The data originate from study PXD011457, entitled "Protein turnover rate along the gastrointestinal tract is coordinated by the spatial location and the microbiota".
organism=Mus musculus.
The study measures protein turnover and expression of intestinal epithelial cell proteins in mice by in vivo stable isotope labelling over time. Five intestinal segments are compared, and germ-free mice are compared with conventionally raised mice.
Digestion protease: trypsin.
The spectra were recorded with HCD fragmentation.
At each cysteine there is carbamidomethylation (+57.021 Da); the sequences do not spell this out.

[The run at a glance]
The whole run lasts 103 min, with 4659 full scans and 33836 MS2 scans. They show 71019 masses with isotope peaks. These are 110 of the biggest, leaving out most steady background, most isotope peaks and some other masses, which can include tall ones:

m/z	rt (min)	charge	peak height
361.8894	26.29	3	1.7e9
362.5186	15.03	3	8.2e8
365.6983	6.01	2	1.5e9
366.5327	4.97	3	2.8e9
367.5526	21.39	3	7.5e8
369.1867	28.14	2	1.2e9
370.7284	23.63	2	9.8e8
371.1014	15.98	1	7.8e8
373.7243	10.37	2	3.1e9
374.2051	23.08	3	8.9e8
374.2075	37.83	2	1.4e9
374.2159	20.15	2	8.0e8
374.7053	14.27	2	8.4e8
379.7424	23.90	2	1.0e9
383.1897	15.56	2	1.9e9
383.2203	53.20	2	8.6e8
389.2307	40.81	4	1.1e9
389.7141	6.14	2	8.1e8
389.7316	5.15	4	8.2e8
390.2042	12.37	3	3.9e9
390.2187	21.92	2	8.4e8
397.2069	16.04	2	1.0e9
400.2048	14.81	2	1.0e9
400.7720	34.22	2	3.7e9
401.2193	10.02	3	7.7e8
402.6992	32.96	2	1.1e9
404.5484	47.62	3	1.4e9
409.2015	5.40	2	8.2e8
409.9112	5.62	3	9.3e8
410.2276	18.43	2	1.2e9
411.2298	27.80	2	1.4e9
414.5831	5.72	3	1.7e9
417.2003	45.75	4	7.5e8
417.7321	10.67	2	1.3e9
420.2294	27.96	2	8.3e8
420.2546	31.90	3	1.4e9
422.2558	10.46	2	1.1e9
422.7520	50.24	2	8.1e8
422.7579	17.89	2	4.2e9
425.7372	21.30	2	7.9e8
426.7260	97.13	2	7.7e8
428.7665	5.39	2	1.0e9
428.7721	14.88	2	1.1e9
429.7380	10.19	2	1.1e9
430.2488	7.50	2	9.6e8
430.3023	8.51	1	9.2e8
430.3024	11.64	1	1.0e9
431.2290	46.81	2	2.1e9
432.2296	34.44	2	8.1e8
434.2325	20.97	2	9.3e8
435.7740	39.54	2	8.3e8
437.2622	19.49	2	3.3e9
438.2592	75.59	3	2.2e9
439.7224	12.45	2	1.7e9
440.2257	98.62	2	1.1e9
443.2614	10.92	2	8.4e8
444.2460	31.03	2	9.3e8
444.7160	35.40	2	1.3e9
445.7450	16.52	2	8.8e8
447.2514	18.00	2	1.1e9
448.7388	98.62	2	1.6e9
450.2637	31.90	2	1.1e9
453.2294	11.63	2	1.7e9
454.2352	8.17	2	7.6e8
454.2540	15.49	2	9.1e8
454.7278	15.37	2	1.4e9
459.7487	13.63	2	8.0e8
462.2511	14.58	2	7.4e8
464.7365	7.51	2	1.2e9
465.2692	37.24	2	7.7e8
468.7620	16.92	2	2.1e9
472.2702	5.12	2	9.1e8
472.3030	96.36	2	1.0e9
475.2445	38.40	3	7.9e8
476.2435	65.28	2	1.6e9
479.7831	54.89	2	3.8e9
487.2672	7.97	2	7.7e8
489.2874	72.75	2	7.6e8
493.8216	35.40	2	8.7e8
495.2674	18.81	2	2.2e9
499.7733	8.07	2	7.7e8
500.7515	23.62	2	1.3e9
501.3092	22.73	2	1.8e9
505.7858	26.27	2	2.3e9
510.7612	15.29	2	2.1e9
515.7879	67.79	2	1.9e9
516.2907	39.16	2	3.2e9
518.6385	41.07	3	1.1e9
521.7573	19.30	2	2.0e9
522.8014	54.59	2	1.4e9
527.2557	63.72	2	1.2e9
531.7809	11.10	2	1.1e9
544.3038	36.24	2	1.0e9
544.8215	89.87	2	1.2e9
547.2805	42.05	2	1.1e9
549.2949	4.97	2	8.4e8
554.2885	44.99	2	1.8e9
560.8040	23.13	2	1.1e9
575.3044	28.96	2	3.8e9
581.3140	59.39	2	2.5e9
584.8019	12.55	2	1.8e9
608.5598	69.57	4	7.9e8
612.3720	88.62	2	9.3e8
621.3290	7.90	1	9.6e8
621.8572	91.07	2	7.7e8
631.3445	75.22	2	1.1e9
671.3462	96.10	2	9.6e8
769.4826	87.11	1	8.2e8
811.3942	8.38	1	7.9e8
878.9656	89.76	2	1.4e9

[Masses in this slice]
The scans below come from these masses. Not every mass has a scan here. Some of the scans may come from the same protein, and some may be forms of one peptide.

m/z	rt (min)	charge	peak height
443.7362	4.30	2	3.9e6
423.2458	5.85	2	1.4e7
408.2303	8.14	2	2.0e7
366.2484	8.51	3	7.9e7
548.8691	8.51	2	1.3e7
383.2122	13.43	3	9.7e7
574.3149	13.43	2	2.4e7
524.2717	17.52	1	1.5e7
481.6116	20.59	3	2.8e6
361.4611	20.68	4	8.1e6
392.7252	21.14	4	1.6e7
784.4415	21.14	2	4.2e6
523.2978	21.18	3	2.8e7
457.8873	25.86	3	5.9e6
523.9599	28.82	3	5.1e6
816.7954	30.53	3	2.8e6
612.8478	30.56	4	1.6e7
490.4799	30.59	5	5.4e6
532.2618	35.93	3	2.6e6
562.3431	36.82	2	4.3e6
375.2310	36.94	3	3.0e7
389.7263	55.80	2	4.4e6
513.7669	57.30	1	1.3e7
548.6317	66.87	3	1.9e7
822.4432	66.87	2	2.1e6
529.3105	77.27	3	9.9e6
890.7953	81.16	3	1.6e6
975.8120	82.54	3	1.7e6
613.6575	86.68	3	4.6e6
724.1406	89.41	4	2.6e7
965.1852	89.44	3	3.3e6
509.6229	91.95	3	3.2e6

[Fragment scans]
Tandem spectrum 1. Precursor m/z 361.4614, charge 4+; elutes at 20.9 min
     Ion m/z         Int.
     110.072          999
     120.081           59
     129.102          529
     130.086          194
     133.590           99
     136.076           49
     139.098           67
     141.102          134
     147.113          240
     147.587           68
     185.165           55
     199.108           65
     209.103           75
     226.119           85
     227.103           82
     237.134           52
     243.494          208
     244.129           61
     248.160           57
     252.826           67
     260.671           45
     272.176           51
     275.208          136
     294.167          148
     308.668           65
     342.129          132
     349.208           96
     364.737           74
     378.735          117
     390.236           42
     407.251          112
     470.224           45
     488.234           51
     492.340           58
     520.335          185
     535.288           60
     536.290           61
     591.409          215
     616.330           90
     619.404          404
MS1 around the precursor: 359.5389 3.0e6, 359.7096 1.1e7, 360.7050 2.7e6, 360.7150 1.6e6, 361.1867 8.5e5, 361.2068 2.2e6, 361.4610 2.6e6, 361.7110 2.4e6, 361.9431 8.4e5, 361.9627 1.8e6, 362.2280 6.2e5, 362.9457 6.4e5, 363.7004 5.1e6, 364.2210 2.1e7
Candidate: RHLLVHAPEDKK 0.99
Source protein: ATP-citrate synthase (Acly, Q91V92)
What each peak is: {"147.11": "y_1", "275.21": "y_2", "390.24": "y_3", "616.33": "y_5", "308.67": "y_5++", "294.17": "b_2", "147.59": "b_2++", "407.25": "b_3", "520.34": "b_4", "260.67": "b_4++", "619.40": "b_5", "378.74": "b_6++", "252.83": "b_6+++", "129.10": "y_1-H2O", "130.09": "y_1-NH3", "492.34": "a_4", "591.41": "a_5", "199.11": "int(PE-CO)", "209.10": "int(HA)", "227.10": "int(PE)", "237.13": "int(VH)", "244.13": "int(DK)", "342.13": "int(PED)", "470.22": "int(PEDK)", "110.07": "H immonium"}

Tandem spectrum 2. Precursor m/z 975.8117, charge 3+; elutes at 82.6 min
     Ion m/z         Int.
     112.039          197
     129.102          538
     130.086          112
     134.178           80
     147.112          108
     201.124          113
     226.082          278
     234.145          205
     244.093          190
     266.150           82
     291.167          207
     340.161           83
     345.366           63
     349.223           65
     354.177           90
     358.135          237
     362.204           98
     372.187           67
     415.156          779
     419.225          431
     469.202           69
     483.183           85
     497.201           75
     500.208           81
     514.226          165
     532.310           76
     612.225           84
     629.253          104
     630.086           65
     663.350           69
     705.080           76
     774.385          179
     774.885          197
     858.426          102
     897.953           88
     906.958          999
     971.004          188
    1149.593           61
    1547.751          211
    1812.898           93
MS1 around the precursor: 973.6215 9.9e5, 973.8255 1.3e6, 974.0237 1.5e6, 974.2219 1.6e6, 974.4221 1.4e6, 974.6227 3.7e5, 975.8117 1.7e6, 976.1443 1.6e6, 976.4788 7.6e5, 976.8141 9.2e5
Candidate: [+42.0106]-SNNGVDIQDKPPAPPMRNTSTMIGAGSK 0.99
Source protein: Serine/threonine-protein kinase PAK 1 (Pak1, O88643)
What each peak is: {"147.11": "y_1", "234.15": "y_2", "291.17": "y_3", "362.20": "y_4", "419.23": "y_5", "532.31": "y_6", "663.35": "y_7", "774.39": "y_15++", "858.43": "y_17++", "1812.90": "y_18", "906.96": "y_18++", "971.00": "y_19++", "244.09": "b_2", "358.14": "b_3", "415.16": "b_4", "514.23": "b_5", "629.25": "b_6", "129.10": "y_1-H2O", "130.09": "y_1-NH3", "897.95": "y_18-H2O++", "226.08": "b_2-H2O", "497.20": "b_5-NH3", "612.23": "b_6-NH3", "266.15": "int(PPA)", "372.19": "int(QDK)", "774.89": "y_15++ isotope"}

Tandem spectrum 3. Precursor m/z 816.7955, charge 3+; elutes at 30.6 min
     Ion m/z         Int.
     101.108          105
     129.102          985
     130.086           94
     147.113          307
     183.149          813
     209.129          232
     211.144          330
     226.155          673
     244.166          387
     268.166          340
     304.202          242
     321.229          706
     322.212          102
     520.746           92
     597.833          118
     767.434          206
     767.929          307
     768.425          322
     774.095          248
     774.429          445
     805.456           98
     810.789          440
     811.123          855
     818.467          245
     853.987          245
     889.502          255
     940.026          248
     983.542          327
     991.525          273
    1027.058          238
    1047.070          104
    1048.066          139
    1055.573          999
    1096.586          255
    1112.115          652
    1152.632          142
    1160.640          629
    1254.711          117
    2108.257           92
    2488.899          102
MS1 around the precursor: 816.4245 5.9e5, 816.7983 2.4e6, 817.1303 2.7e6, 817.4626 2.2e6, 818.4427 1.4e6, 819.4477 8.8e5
Candidate: KPLGSSTAAPQRPIATQRTTAAPK 0.99
Source protein: Microtubule-associated protein RP/EB family member 1 (Mapre1, Q61166)
What each peak is: {"147.11": "y_1", "244.17": "y_2", "1254.71": "y_12", "818.47": "y_15++", "853.99": "y_16++", "889.50": "y_17++", "940.03": "y_18++", "983.54": "y_19++", "1027.06": "y_20++", "1055.57": "y_21++", "1112.12": "y_22++", "1160.64": "y_23++", "774.10": "y_23+++", "226.16": "b_2", "597.83": "b_12++", "129.10": "y_1-H2O", "130.09": "y_1-NH3", "209.13": "b_2-NH3", "321.23": "b_3-H2O", "322.21": "b_3-NH3", "101.11": "a_1", "810.79": "parent-H2O+++", "811.12": "parent-NH3+++", "183.15": "int(PL-CO)", "211.14": "int(PL)", "268.17": "int(PLG)", "774.43": "y_23+++ isotope"}

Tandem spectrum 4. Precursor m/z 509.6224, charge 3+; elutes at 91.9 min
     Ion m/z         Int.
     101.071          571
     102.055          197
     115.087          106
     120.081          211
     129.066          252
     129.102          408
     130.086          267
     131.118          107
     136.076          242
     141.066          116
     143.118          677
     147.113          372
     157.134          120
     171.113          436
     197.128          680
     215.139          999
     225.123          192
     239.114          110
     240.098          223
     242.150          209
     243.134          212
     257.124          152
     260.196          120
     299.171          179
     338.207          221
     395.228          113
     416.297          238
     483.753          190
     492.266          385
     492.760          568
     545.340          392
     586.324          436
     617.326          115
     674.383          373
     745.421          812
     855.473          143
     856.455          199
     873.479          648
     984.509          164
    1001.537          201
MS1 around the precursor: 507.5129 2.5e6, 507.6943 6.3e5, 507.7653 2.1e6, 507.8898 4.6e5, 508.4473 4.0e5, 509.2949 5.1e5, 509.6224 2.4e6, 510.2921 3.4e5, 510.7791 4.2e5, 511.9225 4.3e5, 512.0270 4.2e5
Candidate: ELLGLQQAEERLK 0.99
Source protein: Terminal uridylyltransferase 7 (Tut7, Q5BLK4)
What each peak is: {"147.11": "y_1", "260.20": "y_2", "416.30": "y_3", "545.34": "y_4", "674.38": "y_5", "745.42": "y_6", "873.48": "y_7", "1001.54": "y_8", "586.32": "y_10++", "243.13": "b_2", "129.10": "y_1-H2O", "130.09": "y_1-NH3", "855.47": "y_7-H2O", "856.46": "y_7-NH3", "984.51": "y_8-NH3", "492.27": "y_8-H2O++", "492.76": "y_8-NH3++", "225.12": "b_2-H2O", "338.21": "b_3-H2O", "395.23": "b_4-H2O", "102.06": "a_1", "215.14": "a_2", "143.12": "int(LG-CO)", "171.11": "int(LG)", "242.15": "int(LQ)", "257.12": "int(QQ)", "299.17": "int(GLQ)", "101.07": "Q immonium"}

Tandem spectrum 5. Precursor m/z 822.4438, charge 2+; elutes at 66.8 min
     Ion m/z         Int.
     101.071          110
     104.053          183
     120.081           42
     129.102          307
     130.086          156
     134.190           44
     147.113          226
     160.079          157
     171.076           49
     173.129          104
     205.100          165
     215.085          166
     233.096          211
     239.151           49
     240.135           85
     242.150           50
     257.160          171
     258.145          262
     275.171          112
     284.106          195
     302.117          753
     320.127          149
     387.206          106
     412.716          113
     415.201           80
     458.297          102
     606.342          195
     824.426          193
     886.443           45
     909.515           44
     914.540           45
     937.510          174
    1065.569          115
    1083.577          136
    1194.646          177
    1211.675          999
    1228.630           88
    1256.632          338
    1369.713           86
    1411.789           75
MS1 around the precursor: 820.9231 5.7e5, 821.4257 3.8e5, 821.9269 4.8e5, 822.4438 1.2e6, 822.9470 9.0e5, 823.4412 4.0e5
Candidate: MTSLPAERIQEIQK 0.99
Source protein: Glycylpeptide N-tetradecanoyltransferase 1 (Nmt1, O70310)
What each peak is: {"147.11": "y_1", "275.17": "y_2", "914.54": "y_7", "1211.68": "y_10", "606.34": "y_10++", "1411.79": "y_12", "233.10": "b_2", "320.13": "b_3", "886.44": "b_8", "1256.63": "b_11", "1369.71": "b_12", "129.10": "y_1-H2O", "130.09": "y_1-NH3", "257.16": "y_2-H2O", "258.15": "y_2-NH3", "1194.65": "y_10-NH3", "215.09": "b_2-H2O", "302.12": "b_3-H2O", "415.20": "b_4-H2O", "205.10": "a_2", "1228.63": "a_11", "242.15": "int(IQ)", "101.07": "Q immonium", "104.05": "M immonium"}

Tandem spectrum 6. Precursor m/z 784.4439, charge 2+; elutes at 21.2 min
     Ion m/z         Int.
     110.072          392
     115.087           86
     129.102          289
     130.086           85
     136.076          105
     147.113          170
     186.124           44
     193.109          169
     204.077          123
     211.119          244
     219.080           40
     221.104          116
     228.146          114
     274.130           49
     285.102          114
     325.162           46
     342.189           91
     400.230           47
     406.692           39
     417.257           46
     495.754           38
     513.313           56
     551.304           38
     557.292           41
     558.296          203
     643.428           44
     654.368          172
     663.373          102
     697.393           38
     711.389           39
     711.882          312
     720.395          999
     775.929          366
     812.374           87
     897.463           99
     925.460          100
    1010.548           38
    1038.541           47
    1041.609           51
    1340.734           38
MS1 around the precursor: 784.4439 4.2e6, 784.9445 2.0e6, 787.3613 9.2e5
Candidate: ARNANNGNLLLRNK 0.99
Source protein: Lupus La protein homolog (Ssb, P32067)
What each peak is: {"147.11": "y_1", "417.26": "y_3", "643.43": "y_5", "1041.61": "y_9", "1340.73": "y_12", "228.15": "b_2", "342.19": "b_3", "812.37": "b_8", "406.69": "b_8++", "925.46": "b_9", "1038.54": "b_10", "654.37": "b_12++", "711.39": "b_13++", "129.10": "y_1-H2O", "130.09": "y_1-NH3", "400.23": "y_3-NH3", "513.31": "y_4-NH3", "211.12": "b_2-NH3", "325.16": "b_3-NH3", "897.46": "a_9", "1010.55": "a_10", "775.93": "parent-NH3++"}

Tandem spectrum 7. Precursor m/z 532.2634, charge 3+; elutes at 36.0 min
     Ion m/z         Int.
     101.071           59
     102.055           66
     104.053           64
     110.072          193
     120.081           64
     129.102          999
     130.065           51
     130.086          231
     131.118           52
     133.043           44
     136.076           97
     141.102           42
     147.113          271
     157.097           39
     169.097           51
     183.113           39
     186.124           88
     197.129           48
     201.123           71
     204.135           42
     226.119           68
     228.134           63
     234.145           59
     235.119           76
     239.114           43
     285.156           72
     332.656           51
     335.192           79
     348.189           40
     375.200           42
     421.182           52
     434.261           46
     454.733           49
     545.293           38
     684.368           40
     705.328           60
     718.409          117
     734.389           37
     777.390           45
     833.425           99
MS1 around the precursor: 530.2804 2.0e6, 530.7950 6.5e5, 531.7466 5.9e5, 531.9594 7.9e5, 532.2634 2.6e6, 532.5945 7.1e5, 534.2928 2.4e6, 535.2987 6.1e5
Candidate: GKDTSCLAERWSGK 0.90
Source protein: Protein canopy homolog 3 (Cnpy3, Q9DAU1)
What each peak is: {"147.11": "y_1", "204.14": "y_2", "833.43": "y_7", "705.33": "y_12++", "186.12": "b_2", "129.10": "y_1-H2O", "130.09": "y_1-NH3", "169.10": "b_2-NH3", "102.06": "E immonium", "133.04": "C(cam) immonium"}

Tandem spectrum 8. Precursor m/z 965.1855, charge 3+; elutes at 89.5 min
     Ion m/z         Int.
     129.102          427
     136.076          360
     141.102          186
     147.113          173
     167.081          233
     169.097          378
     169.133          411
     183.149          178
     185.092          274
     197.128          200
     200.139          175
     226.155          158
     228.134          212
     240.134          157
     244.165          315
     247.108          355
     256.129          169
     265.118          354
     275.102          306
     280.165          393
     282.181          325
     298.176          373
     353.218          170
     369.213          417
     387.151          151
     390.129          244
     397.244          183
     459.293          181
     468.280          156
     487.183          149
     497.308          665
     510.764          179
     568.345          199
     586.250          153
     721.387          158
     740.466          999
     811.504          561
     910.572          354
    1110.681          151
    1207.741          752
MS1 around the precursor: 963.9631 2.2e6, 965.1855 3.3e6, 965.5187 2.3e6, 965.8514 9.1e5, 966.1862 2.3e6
Candidate: EYDPVAARQGQETAVAPSLVAPALSKPK 0.90
Source protein: Microtubule-associated protein RP/EB family member 1 (Mapre1, Q61166)
What each peak is: {"147.11": "y_1", "244.17": "y_2", "459.29": "y_4", "740.47": "y_7", "811.50": "y_8", "910.57": "y_9", "1110.68": "y_11", "1207.74": "y_12", "129.10": "y_1-H2O", "226.16": "y_2-H2O", "275.10": "b_2-H2O", "390.13": "b_3-H2O", "487.18": "b_4-H2O", "586.25": "b_5-H2O", "265.12": "a_2", "141.10": "int(AP-CO)", "167.08": "int(PS-H2O)", "169.10": "int(AP)", "169.13": "int(PV-CO)", "185.09": "int(PS)", "197.13": "int(PV)", "240.13": "int(APA)", "256.13": "int(APS)", "280.17": "int(PSL-H2O)", "282.18": "int(PAL)", "298.18": "int(PSL)", "353.22": "int(APAL)", "369.21": "int(APSL)", "397.24": "int(PSLV)", "468.28": "int(PSLVA)", "497.31": "int(PALSK)", "136.08": "Y immonium"}

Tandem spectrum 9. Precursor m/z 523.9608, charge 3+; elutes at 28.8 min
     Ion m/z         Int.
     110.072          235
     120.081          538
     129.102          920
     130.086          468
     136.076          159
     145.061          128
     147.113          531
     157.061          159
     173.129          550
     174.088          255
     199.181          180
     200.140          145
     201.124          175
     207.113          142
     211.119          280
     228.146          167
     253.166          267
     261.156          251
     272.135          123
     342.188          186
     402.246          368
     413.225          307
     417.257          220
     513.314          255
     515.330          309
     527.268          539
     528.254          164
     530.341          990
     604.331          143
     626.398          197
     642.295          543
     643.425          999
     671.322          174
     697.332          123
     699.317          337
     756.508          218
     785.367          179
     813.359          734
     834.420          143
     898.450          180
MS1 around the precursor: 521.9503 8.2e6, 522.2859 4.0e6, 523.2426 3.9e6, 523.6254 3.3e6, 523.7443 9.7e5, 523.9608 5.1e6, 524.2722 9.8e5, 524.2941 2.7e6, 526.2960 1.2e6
Candidate: ARNANN[+0.9840]GNLLLRNK with an M+1 precursor 0.80; or ARNAN[+0.9840]NGNLLLRNK with an M+1 precursor 0.10
Source protein: Lupus La protein homolog (Ssb, P32067)
What each peak is (first sequence): {"147.11": "y_1", "261.16": "y_2", "417.26": "y_3", "530.34": "y_4", "643.43": "y_5", "756.51": "y_6", "228.15": "b_2", "342.19": "b_3", "413.23": "b_4", "527.27": "b_5", "642.30": "b_6", "699.32": "b_7", "813.36": "b_8", "129.10": "y_1-H2O", "130.09": "y_1-NH3", "513.31": "y_4-NH3", "626.40": "y_5-NH3", "211.12": "b_2-NH3", "671.32": "a_7", "785.37": "a_8"}

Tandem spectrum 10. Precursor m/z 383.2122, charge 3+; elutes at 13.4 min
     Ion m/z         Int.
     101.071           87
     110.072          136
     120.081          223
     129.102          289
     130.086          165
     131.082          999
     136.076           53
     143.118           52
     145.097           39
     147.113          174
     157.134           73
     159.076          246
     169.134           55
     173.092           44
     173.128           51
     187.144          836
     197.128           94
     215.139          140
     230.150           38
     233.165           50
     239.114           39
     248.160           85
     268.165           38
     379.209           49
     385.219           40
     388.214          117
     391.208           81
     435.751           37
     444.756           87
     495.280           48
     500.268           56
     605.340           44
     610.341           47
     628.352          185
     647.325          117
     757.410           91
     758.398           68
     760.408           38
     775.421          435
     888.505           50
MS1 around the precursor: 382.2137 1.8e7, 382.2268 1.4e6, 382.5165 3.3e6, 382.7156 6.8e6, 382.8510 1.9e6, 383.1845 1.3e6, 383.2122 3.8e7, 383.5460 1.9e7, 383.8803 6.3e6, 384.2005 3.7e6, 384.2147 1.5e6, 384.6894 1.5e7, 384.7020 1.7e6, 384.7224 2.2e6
Candidate: SATLFSRHTK 0.99
Source protein: ATP-citrate synthase (Acly, Q91V92)
What each peak is: {"147.11": "y_1", "248.16": "y_2", "385.22": "y_3", "628.35": "y_5", "775.42": "y_6", "388.21": "y_6++", "888.51": "y_7", "444.76": "y_7++", "495.28": "y_8++", "159.08": "b_2", "129.10": "y_1-H2O", "130.09": "y_1-NH3", "230.15": "y_2-H2O", "610.34": "y_5-H2O", "757.41": "y_6-H2O", "758.40": "y_6-NH3", "379.21": "y_6-H2O++", "435.75": "y_7-H2O++", "131.08": "a_2", "145.10": "int(AT-CO)", "173.09": "int(AT)", "187.14": "int(TL-CO)", "197.13": "int(TL-H2O)", "215.14": "int(TL)", "239.11": "int(HT)", "391.21": "int(FSR)", "110.07": "H immonium", "120.08": "F immonium"}

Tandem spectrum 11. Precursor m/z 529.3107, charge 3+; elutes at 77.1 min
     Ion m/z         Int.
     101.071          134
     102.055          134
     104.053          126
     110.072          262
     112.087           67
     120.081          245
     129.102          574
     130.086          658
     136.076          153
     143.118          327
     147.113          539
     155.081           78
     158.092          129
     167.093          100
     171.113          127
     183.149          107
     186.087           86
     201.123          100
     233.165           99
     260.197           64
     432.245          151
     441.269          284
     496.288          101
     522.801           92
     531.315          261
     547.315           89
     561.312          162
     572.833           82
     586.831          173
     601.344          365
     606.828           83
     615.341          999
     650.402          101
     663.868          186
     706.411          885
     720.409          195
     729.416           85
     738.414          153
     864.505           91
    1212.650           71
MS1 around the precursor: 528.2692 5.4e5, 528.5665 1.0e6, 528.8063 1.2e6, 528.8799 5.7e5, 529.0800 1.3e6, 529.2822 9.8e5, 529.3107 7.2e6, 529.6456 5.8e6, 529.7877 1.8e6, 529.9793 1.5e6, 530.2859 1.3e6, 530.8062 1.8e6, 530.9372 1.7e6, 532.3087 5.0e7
Candidate: GIVRAIRDYQGPLK 0.99
Source protein: ATP-citrate synthase (Acly, Q91V92)
What each peak is: {"147.11": "y_1", "260.20": "y_2", "171.11": "b_2", "441.27": "b_8++", "522.80": "b_9++", "586.83": "b_10++", "615.34": "b_11++", "663.87": "b_12++", "720.41": "b_13++", "129.10": "y_1-H2O", "130.09": "y_1-NH3", "864.51": "b_8-NH3", "1212.65": "b_11-NH3", "606.83": "b_11-NH3++", "143.12": "a_2", "155.08": "int(GP)", "158.09": "int(QG-CO)", "186.09": "int(QG)", "101.07": "Q immonium", "112.09": "R-NH3 immonium", "136.08": "Y immonium"}

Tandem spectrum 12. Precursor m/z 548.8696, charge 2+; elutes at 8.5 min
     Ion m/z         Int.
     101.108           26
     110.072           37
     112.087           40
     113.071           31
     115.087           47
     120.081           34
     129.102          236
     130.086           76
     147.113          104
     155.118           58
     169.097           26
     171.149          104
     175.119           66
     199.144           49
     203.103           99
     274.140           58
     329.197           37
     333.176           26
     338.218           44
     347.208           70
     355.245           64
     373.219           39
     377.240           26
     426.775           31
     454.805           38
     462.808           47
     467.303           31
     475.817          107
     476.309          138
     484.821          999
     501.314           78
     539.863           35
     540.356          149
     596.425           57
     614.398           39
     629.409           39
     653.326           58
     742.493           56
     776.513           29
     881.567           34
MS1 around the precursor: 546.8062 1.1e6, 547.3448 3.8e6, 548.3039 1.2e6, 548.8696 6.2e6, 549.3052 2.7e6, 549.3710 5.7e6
Candidate: VVRLKPTRK 0.99
Source protein: Large ribosomal subunit protein uL13 (Rpl13a, P19253)
What each peak is: {"147.11": "y_1", "501.31": "y_4", "629.41": "y_5", "742.49": "y_6", "199.14": "b_2", "355.25": "b_3", "596.43": "b_5", "475.82": "b_8++", "129.10": "y_1-H2O", "130.09": "y_1-NH3", "881.57": "y_7-NH3", "338.22": "b_3-NH3", "776.51": "b_7-H2O", "467.30": "b_8-NH3++", "171.15": "a_2", "539.86": "parent-H2O++", "540.36": "parent-NH3++", "101.11": "K immonium", "112.09": "R-NH3 immonium"}

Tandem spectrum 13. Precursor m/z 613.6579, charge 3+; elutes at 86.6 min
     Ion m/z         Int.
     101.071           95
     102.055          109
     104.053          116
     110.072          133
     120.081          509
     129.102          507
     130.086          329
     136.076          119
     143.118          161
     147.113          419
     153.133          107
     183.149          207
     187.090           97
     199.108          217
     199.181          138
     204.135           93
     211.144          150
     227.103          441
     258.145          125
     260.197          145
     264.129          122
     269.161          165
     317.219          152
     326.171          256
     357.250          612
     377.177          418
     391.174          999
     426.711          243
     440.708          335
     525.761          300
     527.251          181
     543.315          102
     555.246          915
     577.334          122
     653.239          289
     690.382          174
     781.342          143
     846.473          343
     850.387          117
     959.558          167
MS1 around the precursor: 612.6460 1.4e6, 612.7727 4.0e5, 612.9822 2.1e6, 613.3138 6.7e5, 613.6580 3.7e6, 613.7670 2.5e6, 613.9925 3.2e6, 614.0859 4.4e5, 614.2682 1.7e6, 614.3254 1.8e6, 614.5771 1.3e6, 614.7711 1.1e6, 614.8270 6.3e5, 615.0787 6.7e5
Candidate: CRTHPEVIGVFGEPLK 0.99
Source protein: Mitochondrial import inner membrane translocase subunit Tim21 (Timm21, Q8CCM6)
What each peak is: {"147.11": "y_1", "260.20": "y_2", "357.25": "y_3", "543.32": "y_5", "690.38": "y_6", "846.47": "y_8", "959.56": "y_9", "555.25": "b_4", "781.34": "b_6", "391.17": "b_6++", "440.71": "b_7++", "525.76": "b_9++", "129.10": "y_1-H2O", "130.09": "y_1-NH3", "527.25": "a_4", "183.15": "int(PL-CO)", "199.11": "int(PE-CO)", "211.14": "int(PL)", "227.10": "int(PE)", "326.17": "int(PEV)", "102.06": "E immonium", "110.07": "H immonium", "120.08": "F immonium"}

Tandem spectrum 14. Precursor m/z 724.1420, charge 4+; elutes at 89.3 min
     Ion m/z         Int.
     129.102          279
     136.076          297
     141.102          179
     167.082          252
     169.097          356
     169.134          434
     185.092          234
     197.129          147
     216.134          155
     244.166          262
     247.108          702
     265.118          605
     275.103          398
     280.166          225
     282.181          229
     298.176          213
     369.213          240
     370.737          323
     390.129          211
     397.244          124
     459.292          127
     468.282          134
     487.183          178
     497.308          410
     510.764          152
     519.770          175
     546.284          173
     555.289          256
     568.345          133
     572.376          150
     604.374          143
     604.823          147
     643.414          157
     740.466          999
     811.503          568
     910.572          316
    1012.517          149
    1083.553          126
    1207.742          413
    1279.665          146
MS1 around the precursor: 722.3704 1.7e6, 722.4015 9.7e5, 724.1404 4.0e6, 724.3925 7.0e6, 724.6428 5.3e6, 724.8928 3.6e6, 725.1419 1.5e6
Same neutral mass as scan 8, at another charge and at about the same time. The peaks in common include scan 8's y_2, y_4, y_7, y_8, y_9 and y_12.
Candidate: EYDPVAARQGQETAVAPSLVAPALSKPK 0.90
Source protein: Microtubule-associated protein RP/EB family member 1 (Mapre1, Q61166)
What each peak is: {"244.17": "y_2", "459.29": "y_4", "572.38": "y_5", "643.41": "y_6", "740.47": "y_7", "370.74": "y_7++", "811.50": "y_8", "910.57": "y_9", "1207.74": "y_12", "604.37": "y_12++", "129.10": "y_1-H2O", "275.10": "b_2-H2O", "390.13": "b_3-H2O", "487.18": "b_4-H2O", "265.12": "a_2", "141.10": "int(AP-CO)", "167.08": "int(PS-H2O)", "169.10": "int(AP)", "169.13": "int(PV-CO)", "185.09": "int(PS)", "197.13": "int(PV)", "216.13": "int(SK)", "280.17": "int(PSL-H2O)", "282.18": "int(PAL)", "298.18": "int(PSL)", "369.21": "int(APSL)", "397.24": "int(PSLV)", "468.28": "int(PSLVA)", "497.31": "int(PALSK)", "136.08": "Y immonium"}

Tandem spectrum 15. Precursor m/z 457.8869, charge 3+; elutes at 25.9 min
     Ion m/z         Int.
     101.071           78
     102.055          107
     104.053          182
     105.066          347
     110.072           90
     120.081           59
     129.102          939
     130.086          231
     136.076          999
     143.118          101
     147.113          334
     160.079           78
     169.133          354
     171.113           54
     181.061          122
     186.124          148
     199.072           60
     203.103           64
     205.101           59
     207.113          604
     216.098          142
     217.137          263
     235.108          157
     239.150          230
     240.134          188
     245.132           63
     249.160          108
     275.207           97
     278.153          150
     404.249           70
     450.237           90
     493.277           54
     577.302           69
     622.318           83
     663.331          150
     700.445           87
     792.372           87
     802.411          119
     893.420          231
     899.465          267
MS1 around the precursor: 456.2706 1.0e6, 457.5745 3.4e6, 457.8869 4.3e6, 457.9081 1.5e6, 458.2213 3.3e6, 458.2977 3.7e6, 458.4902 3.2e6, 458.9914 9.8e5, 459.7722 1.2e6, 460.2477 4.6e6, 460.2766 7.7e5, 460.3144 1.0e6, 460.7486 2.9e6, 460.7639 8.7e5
Candidate: AYLMTEGSDEKK 0.99
Source protein: Mitofusin-1 (Mfn1, Q811U4)
What each peak is: {"147.11": "y_1", "275.21": "y_2", "404.25": "y_3", "663.33": "y_6", "792.37": "y_7", "893.42": "y_8", "235.11": "b_2", "129.10": "y_1-H2O", "130.09": "y_1-NH3", "207.11": "a_2", "217.14": "int(LM-CO)", "245.13": "int(LM)", "102.06": "E immonium", "104.05": "M immonium", "136.08": "Y immonium"}

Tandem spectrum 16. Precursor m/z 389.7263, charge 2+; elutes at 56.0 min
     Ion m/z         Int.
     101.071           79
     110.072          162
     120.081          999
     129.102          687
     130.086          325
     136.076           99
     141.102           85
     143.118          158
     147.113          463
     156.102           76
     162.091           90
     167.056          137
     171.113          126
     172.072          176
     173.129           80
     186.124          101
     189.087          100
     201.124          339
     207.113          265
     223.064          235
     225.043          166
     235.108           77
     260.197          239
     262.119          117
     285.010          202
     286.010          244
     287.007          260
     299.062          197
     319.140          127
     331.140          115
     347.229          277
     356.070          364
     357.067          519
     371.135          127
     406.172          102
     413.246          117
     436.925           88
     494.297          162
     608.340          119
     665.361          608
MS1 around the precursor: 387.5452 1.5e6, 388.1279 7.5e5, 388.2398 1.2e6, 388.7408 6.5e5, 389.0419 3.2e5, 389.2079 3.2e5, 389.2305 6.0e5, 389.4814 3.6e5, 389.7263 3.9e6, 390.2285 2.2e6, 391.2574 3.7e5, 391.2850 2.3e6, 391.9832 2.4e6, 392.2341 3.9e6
Candidate: LGNFSLK 0.99
Source protein: Terminal uridylyltransferase 7 (Tut7, Q5BLK4)
What each peak is: {"147.11": "y_1", "260.20": "y_2", "347.23": "y_3", "494.30": "y_4", "608.34": "y_5", "665.36": "y_6", "171.11": "b_2", "129.10": "y_1-H2O", "130.09": "y_1-NH3", "143.12": "a_2", "319.14": "int(GNF)", "406.17": "int(GNFS)", "120.08": "F immonium"}

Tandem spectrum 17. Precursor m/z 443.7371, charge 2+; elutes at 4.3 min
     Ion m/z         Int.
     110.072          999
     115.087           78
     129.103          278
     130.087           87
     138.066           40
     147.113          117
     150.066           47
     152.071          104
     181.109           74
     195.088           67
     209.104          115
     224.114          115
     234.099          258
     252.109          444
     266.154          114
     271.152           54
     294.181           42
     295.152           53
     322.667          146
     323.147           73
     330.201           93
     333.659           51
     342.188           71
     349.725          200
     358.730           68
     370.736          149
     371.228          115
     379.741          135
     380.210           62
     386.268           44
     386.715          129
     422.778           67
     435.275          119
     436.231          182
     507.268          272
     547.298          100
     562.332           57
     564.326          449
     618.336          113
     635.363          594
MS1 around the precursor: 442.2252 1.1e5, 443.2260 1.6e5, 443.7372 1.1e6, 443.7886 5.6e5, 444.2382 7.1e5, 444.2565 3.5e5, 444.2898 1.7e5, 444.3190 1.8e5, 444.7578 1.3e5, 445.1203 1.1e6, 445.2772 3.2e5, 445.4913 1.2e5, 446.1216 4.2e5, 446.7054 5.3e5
Candidate: GGHAGGRFK 0.99
Source protein: Lupus La protein homolog (Ssb, P32067)
What each peak is: {"147.11": "y_1", "294.18": "y_2", "564.33": "y_5", "635.36": "y_6", "386.72": "y_7++", "252.11": "b_3", "323.15": "b_4", "129.10": "y_1-H2O", "130.09": "y_1-NH3", "547.30": "y_5-NH3", "618.34": "y_6-NH3", "234.10": "b_3-H2O", "224.11": "a_3", "295.15": "a_4", "181.11": "int(HA-CO)", "195.09": "int(GH)", "209.10": "int(HA)", "271.15": "int(GGR)", "342.19": "int(AGGR)", "110.07": "H immonium"}

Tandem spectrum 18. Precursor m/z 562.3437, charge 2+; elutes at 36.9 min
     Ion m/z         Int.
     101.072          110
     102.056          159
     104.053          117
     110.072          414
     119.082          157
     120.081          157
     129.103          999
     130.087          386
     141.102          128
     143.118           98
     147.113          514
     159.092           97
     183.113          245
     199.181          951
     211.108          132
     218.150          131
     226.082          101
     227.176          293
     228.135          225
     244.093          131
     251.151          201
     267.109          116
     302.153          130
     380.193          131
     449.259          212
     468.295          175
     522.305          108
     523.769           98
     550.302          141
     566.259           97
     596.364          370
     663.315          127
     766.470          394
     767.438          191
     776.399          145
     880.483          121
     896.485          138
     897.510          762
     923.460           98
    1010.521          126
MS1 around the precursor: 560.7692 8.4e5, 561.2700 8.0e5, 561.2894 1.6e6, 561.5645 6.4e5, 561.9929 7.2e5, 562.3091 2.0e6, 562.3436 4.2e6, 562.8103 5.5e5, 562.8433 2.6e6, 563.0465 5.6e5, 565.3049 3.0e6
Candidate: LIMGIGHRVK 0.90
Source protein: ATP-citrate synthase (Acly, Q91V92)
What each peak is: {"147.11": "y_1", "596.36": "y_5", "766.47": "y_7", "897.51": "y_8", "449.26": "y_8++", "227.18": "b_2", "129.10": "y_1-H2O", "130.09": "y_1-NH3", "880.48": "y_8-NH3", "199.18": "a_2", "228.14": "int(GIG)", "302.15": "int(IMG)", "104.05": "M immonium", "110.07": "H immonium"}

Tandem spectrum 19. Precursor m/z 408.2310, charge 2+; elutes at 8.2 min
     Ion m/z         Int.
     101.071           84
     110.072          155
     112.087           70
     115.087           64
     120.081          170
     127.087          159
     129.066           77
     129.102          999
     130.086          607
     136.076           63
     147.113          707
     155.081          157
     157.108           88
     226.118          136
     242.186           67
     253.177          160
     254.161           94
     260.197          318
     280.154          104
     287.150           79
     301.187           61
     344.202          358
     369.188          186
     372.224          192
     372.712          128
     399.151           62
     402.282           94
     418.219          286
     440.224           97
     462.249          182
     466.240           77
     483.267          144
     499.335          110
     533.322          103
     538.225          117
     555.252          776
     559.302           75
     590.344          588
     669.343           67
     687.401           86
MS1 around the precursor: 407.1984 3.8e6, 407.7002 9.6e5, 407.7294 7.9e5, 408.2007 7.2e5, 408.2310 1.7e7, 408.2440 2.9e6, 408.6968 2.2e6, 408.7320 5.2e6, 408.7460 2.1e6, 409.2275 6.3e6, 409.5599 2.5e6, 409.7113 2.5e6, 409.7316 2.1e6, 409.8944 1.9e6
Candidate: AGPGMVRK 0.99
Source protein: Microtubule-associated protein RP/EB family member 1 (Mapre1, Q61166)
What each peak is: {"147.11": "y_1", "402.28": "y_3", "533.32": "y_4", "590.34": "y_5", "687.40": "y_6", "344.20": "y_6++", "372.71": "y_7++", "129.07": "b_2", "226.12": "b_3", "669.34": "b_7", "129.10": "y_1-H2O", "130.09": "y_1-NH3", "101.07": "a_2", "112.09": "R-NH3 immonium"}

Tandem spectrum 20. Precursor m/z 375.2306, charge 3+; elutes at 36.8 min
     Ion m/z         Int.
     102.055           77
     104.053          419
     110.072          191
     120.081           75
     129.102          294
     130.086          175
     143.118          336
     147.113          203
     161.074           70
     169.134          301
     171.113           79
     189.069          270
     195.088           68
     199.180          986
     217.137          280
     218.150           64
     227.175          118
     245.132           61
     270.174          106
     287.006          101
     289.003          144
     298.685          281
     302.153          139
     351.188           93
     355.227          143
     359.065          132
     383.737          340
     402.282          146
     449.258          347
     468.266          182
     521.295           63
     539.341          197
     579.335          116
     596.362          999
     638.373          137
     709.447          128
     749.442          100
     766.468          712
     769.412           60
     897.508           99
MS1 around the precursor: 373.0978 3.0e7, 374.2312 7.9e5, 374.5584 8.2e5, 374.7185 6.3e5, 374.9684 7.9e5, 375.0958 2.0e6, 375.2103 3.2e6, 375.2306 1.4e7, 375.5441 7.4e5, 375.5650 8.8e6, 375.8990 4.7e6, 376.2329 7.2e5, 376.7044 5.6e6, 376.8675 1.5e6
The same neutral mass as scan 18, in a different charge state and at about the same time. The peaks in common include scan 18's b_2, y_1, y_5, y_7, y_8 and y_8++.
Candidate: LIMGIGHRVK 0.99
Source protein: ATP-citrate synthase (Acly, Q91V92)
What each peak is: {"147.11": "y_1", "402.28": "y_3", "539.34": "y_4", "270.17": "y_4++", "596.36": "y_5", "298.69": "y_5++", "709.45": "y_6", "355.23": "y_6++", "766.47": "y_7", "383.74": "y_7++", "897.51": "y_8", "449.26": "y_8++", "227.18": "b_2", "129.10": "y_1-H2O", "130.09": "y_1-NH3", "579.34": "y_5-NH3", "749.44": "y_7-NH3", "199.18": "a_2", "143.12": "int(GI-CO)", "161.07": "int(MG-CO)", "171.11": "int(GI)", "189.07": "int(MG)", "195.09": "int(GH)", "217.14": "int(IM-CO)", "245.13": "int(IM)", "302.15": "int(IMG)", "351.19": "int(GHR)", "104.05": "M immonium", "110.07": "H immonium"}

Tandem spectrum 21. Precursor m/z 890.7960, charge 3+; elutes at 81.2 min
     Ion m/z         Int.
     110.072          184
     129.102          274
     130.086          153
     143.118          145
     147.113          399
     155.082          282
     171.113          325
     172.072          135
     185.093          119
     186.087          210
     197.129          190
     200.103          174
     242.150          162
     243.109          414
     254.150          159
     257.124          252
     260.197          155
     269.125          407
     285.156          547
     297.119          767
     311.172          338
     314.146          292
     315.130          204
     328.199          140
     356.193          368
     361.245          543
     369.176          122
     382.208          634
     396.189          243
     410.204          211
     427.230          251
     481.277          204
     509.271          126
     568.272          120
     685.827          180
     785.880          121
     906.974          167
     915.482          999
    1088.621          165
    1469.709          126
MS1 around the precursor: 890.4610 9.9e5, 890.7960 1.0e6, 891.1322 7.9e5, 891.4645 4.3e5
Candidate: LGNAAVAQDPGVQTSGDCRAQLVTLK with an M+1 precursor 0.90
Source protein: Terminal uridylyltransferase 7 (Tut7, Q5BLK4)
What each peak is: {"147.11": "y_1", "260.20": "y_2", "361.25": "y_3", "1088.62": "y_9", "915.48": "y_17++", "171.11": "b_2", "285.16": "b_3", "356.19": "b_4", "427.23": "b_5", "129.10": "y_1-H2O", "130.09": "y_1-NH3", "906.97": "y_17-NH3++", "410.20": "b_5-NH3", "509.27": "b_6-NH3", "143.12": "a_2", "328.20": "a_4", "155.08": "int(PG)", "172.07": "int(GN)", "186.09": "int(NA)", "200.10": "int(AQ)", "242.15": "int(QL)", "243.11": "int(GNA)", "254.15": "int(PGV)", "257.12": "int(NAA)", "314.15": "int(GNAA)", "315.13": "int(AQD)", "369.18": "int(DPGV)", "382.21": "int(PGVQ)"}

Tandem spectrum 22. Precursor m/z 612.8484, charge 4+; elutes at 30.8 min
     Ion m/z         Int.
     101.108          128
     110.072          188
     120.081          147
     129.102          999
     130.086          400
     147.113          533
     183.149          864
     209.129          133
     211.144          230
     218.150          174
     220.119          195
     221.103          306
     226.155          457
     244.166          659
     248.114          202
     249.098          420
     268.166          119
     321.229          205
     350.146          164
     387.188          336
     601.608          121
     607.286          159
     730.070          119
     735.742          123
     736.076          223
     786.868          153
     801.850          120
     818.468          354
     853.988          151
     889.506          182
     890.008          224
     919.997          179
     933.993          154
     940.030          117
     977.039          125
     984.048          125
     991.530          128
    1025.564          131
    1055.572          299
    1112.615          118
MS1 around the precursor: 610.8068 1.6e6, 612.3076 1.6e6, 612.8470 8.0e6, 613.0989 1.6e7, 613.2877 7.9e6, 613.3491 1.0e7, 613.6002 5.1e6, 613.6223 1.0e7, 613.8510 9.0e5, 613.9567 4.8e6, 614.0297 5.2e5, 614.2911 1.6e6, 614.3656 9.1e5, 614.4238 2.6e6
The same neutral mass as scan 3, at another charge and at about the same time. The peaks in common include that scan's b_2, y_1, y_2, y_15++, y_16++, y_17++, y_18++ and y_21++.
Candidate: KPLGSSTAAPQRPIATQRTTAAPK 0.90
Source protein: Microtubule-associated protein RP/EB family member 1 (Mapre1, Q61166)
What each peak is: {"147.11": "y_1", "244.17": "y_2", "818.47": "y_15++", "853.99": "y_16++", "889.51": "y_17++", "940.03": "y_18++", "1055.57": "y_21++", "226.16": "b_2", "735.74": "b_22+++", "129.10": "y_1-H2O", "130.09": "y_1-NH3", "209.13": "b_2-NH3", "321.23": "b_3-H2O", "101.11": "a_1", "268.17": "int(PLG)", "736.08": "b_22+++ isotope", "890.01": "y_17++ isotope"}

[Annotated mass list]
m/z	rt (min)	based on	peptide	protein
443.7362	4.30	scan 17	GGHAGGRFK	Ssb
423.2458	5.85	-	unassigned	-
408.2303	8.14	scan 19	AGPGMVRK	Mapre1
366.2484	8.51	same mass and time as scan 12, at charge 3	VVRLKPTRK	Rpl13a
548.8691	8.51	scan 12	VVRLKPTRK	Rpl13a
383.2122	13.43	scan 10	SATLFSRHTK	Acly
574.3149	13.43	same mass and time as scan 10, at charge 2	SATLFSRHTK	Acly
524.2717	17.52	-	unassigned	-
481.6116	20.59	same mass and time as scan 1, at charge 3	RHLLVHAPEDKK	Acly
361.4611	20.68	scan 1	RHLLVHAPEDKK	Acly
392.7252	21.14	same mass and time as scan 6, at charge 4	ARNANNGNLLLRNK	Ssb
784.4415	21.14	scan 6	ARNANNGNLLLRNK	Ssb
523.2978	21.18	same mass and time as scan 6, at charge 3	ARNANNGNLLLRNK	Ssb
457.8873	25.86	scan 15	AYLMTEGSDEKK	Mfn1
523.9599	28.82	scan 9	ARNANN[+0.9840]GNLLLRNK with an M+1 precursor (uncertain)	Ssb
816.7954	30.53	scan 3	KPLGSSTAAPQRPIATQRTTAAPK	Mapre1
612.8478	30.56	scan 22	KPLGSSTAAPQRPIATQRTTAAPK	Mapre1
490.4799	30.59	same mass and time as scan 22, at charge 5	KPLGSSTAAPQRPIATQRTTAAPK	Mapre1
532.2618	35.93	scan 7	GKDTSCLAERWSGK	Cnpy3
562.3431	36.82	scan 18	LIMGIGHRVK	Acly
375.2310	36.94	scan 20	LIMGIGHRVK	Acly
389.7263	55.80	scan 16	LGNFSLK	Tut7
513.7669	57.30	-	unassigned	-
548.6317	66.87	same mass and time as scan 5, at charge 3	MTSLPAERIQEIQK	Nmt1
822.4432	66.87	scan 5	MTSLPAERIQEIQK	Nmt1
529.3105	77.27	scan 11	GIVRAIRDYQGPLK	Acly
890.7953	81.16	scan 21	LGNAAVAQDPGVQTSGDCRAQLVTLK with an M+1 precursor	Tut7
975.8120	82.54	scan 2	[+42.0106]-SNNGVDIQDKPPAPPMRNTSTMIGAGSK	Pak1
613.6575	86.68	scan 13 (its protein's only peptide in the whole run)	CRTHPEVIGVFGEPLK	Timm21 (rests on one peptide)
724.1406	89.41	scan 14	EYDPVAARQGQETAVAPSLVAPALSKPK	Mapre1
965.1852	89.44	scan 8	EYDPVAARQGQETAVAPSLVAPALSKPK	Mapre1
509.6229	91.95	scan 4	ELLGLQQAEERLK	Tut7

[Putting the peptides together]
- Scans 1, 10, 11, 18 and 20: 4 peptides of ATP-citrate synthase (Acly, Q91V92). These scans cover residues 167-178, 356-369, 479-488 and 959-968 of its 1091 residues.
- Scans 3, 8, 14, 19 and 22: 3 peptides of Microtubule-associated protein RP/EB family member 1 (Mapre1, Q61166). These scans cover residues 123-182 of its 268 residues.
- Scans 4, 16 and 21: 3 peptides of Terminal uridylyltransferase 7 (Tut7, Q5BLK4). These scans cover residues 213-225, 494-500 and 672-697 of its 1491 residues.
- Scans 6, 9 and 17: 2 peptides of Lupus La protein homolog (Ssb, P32067). These scans cover residues 285-298 and 332-340 of its 415 residues.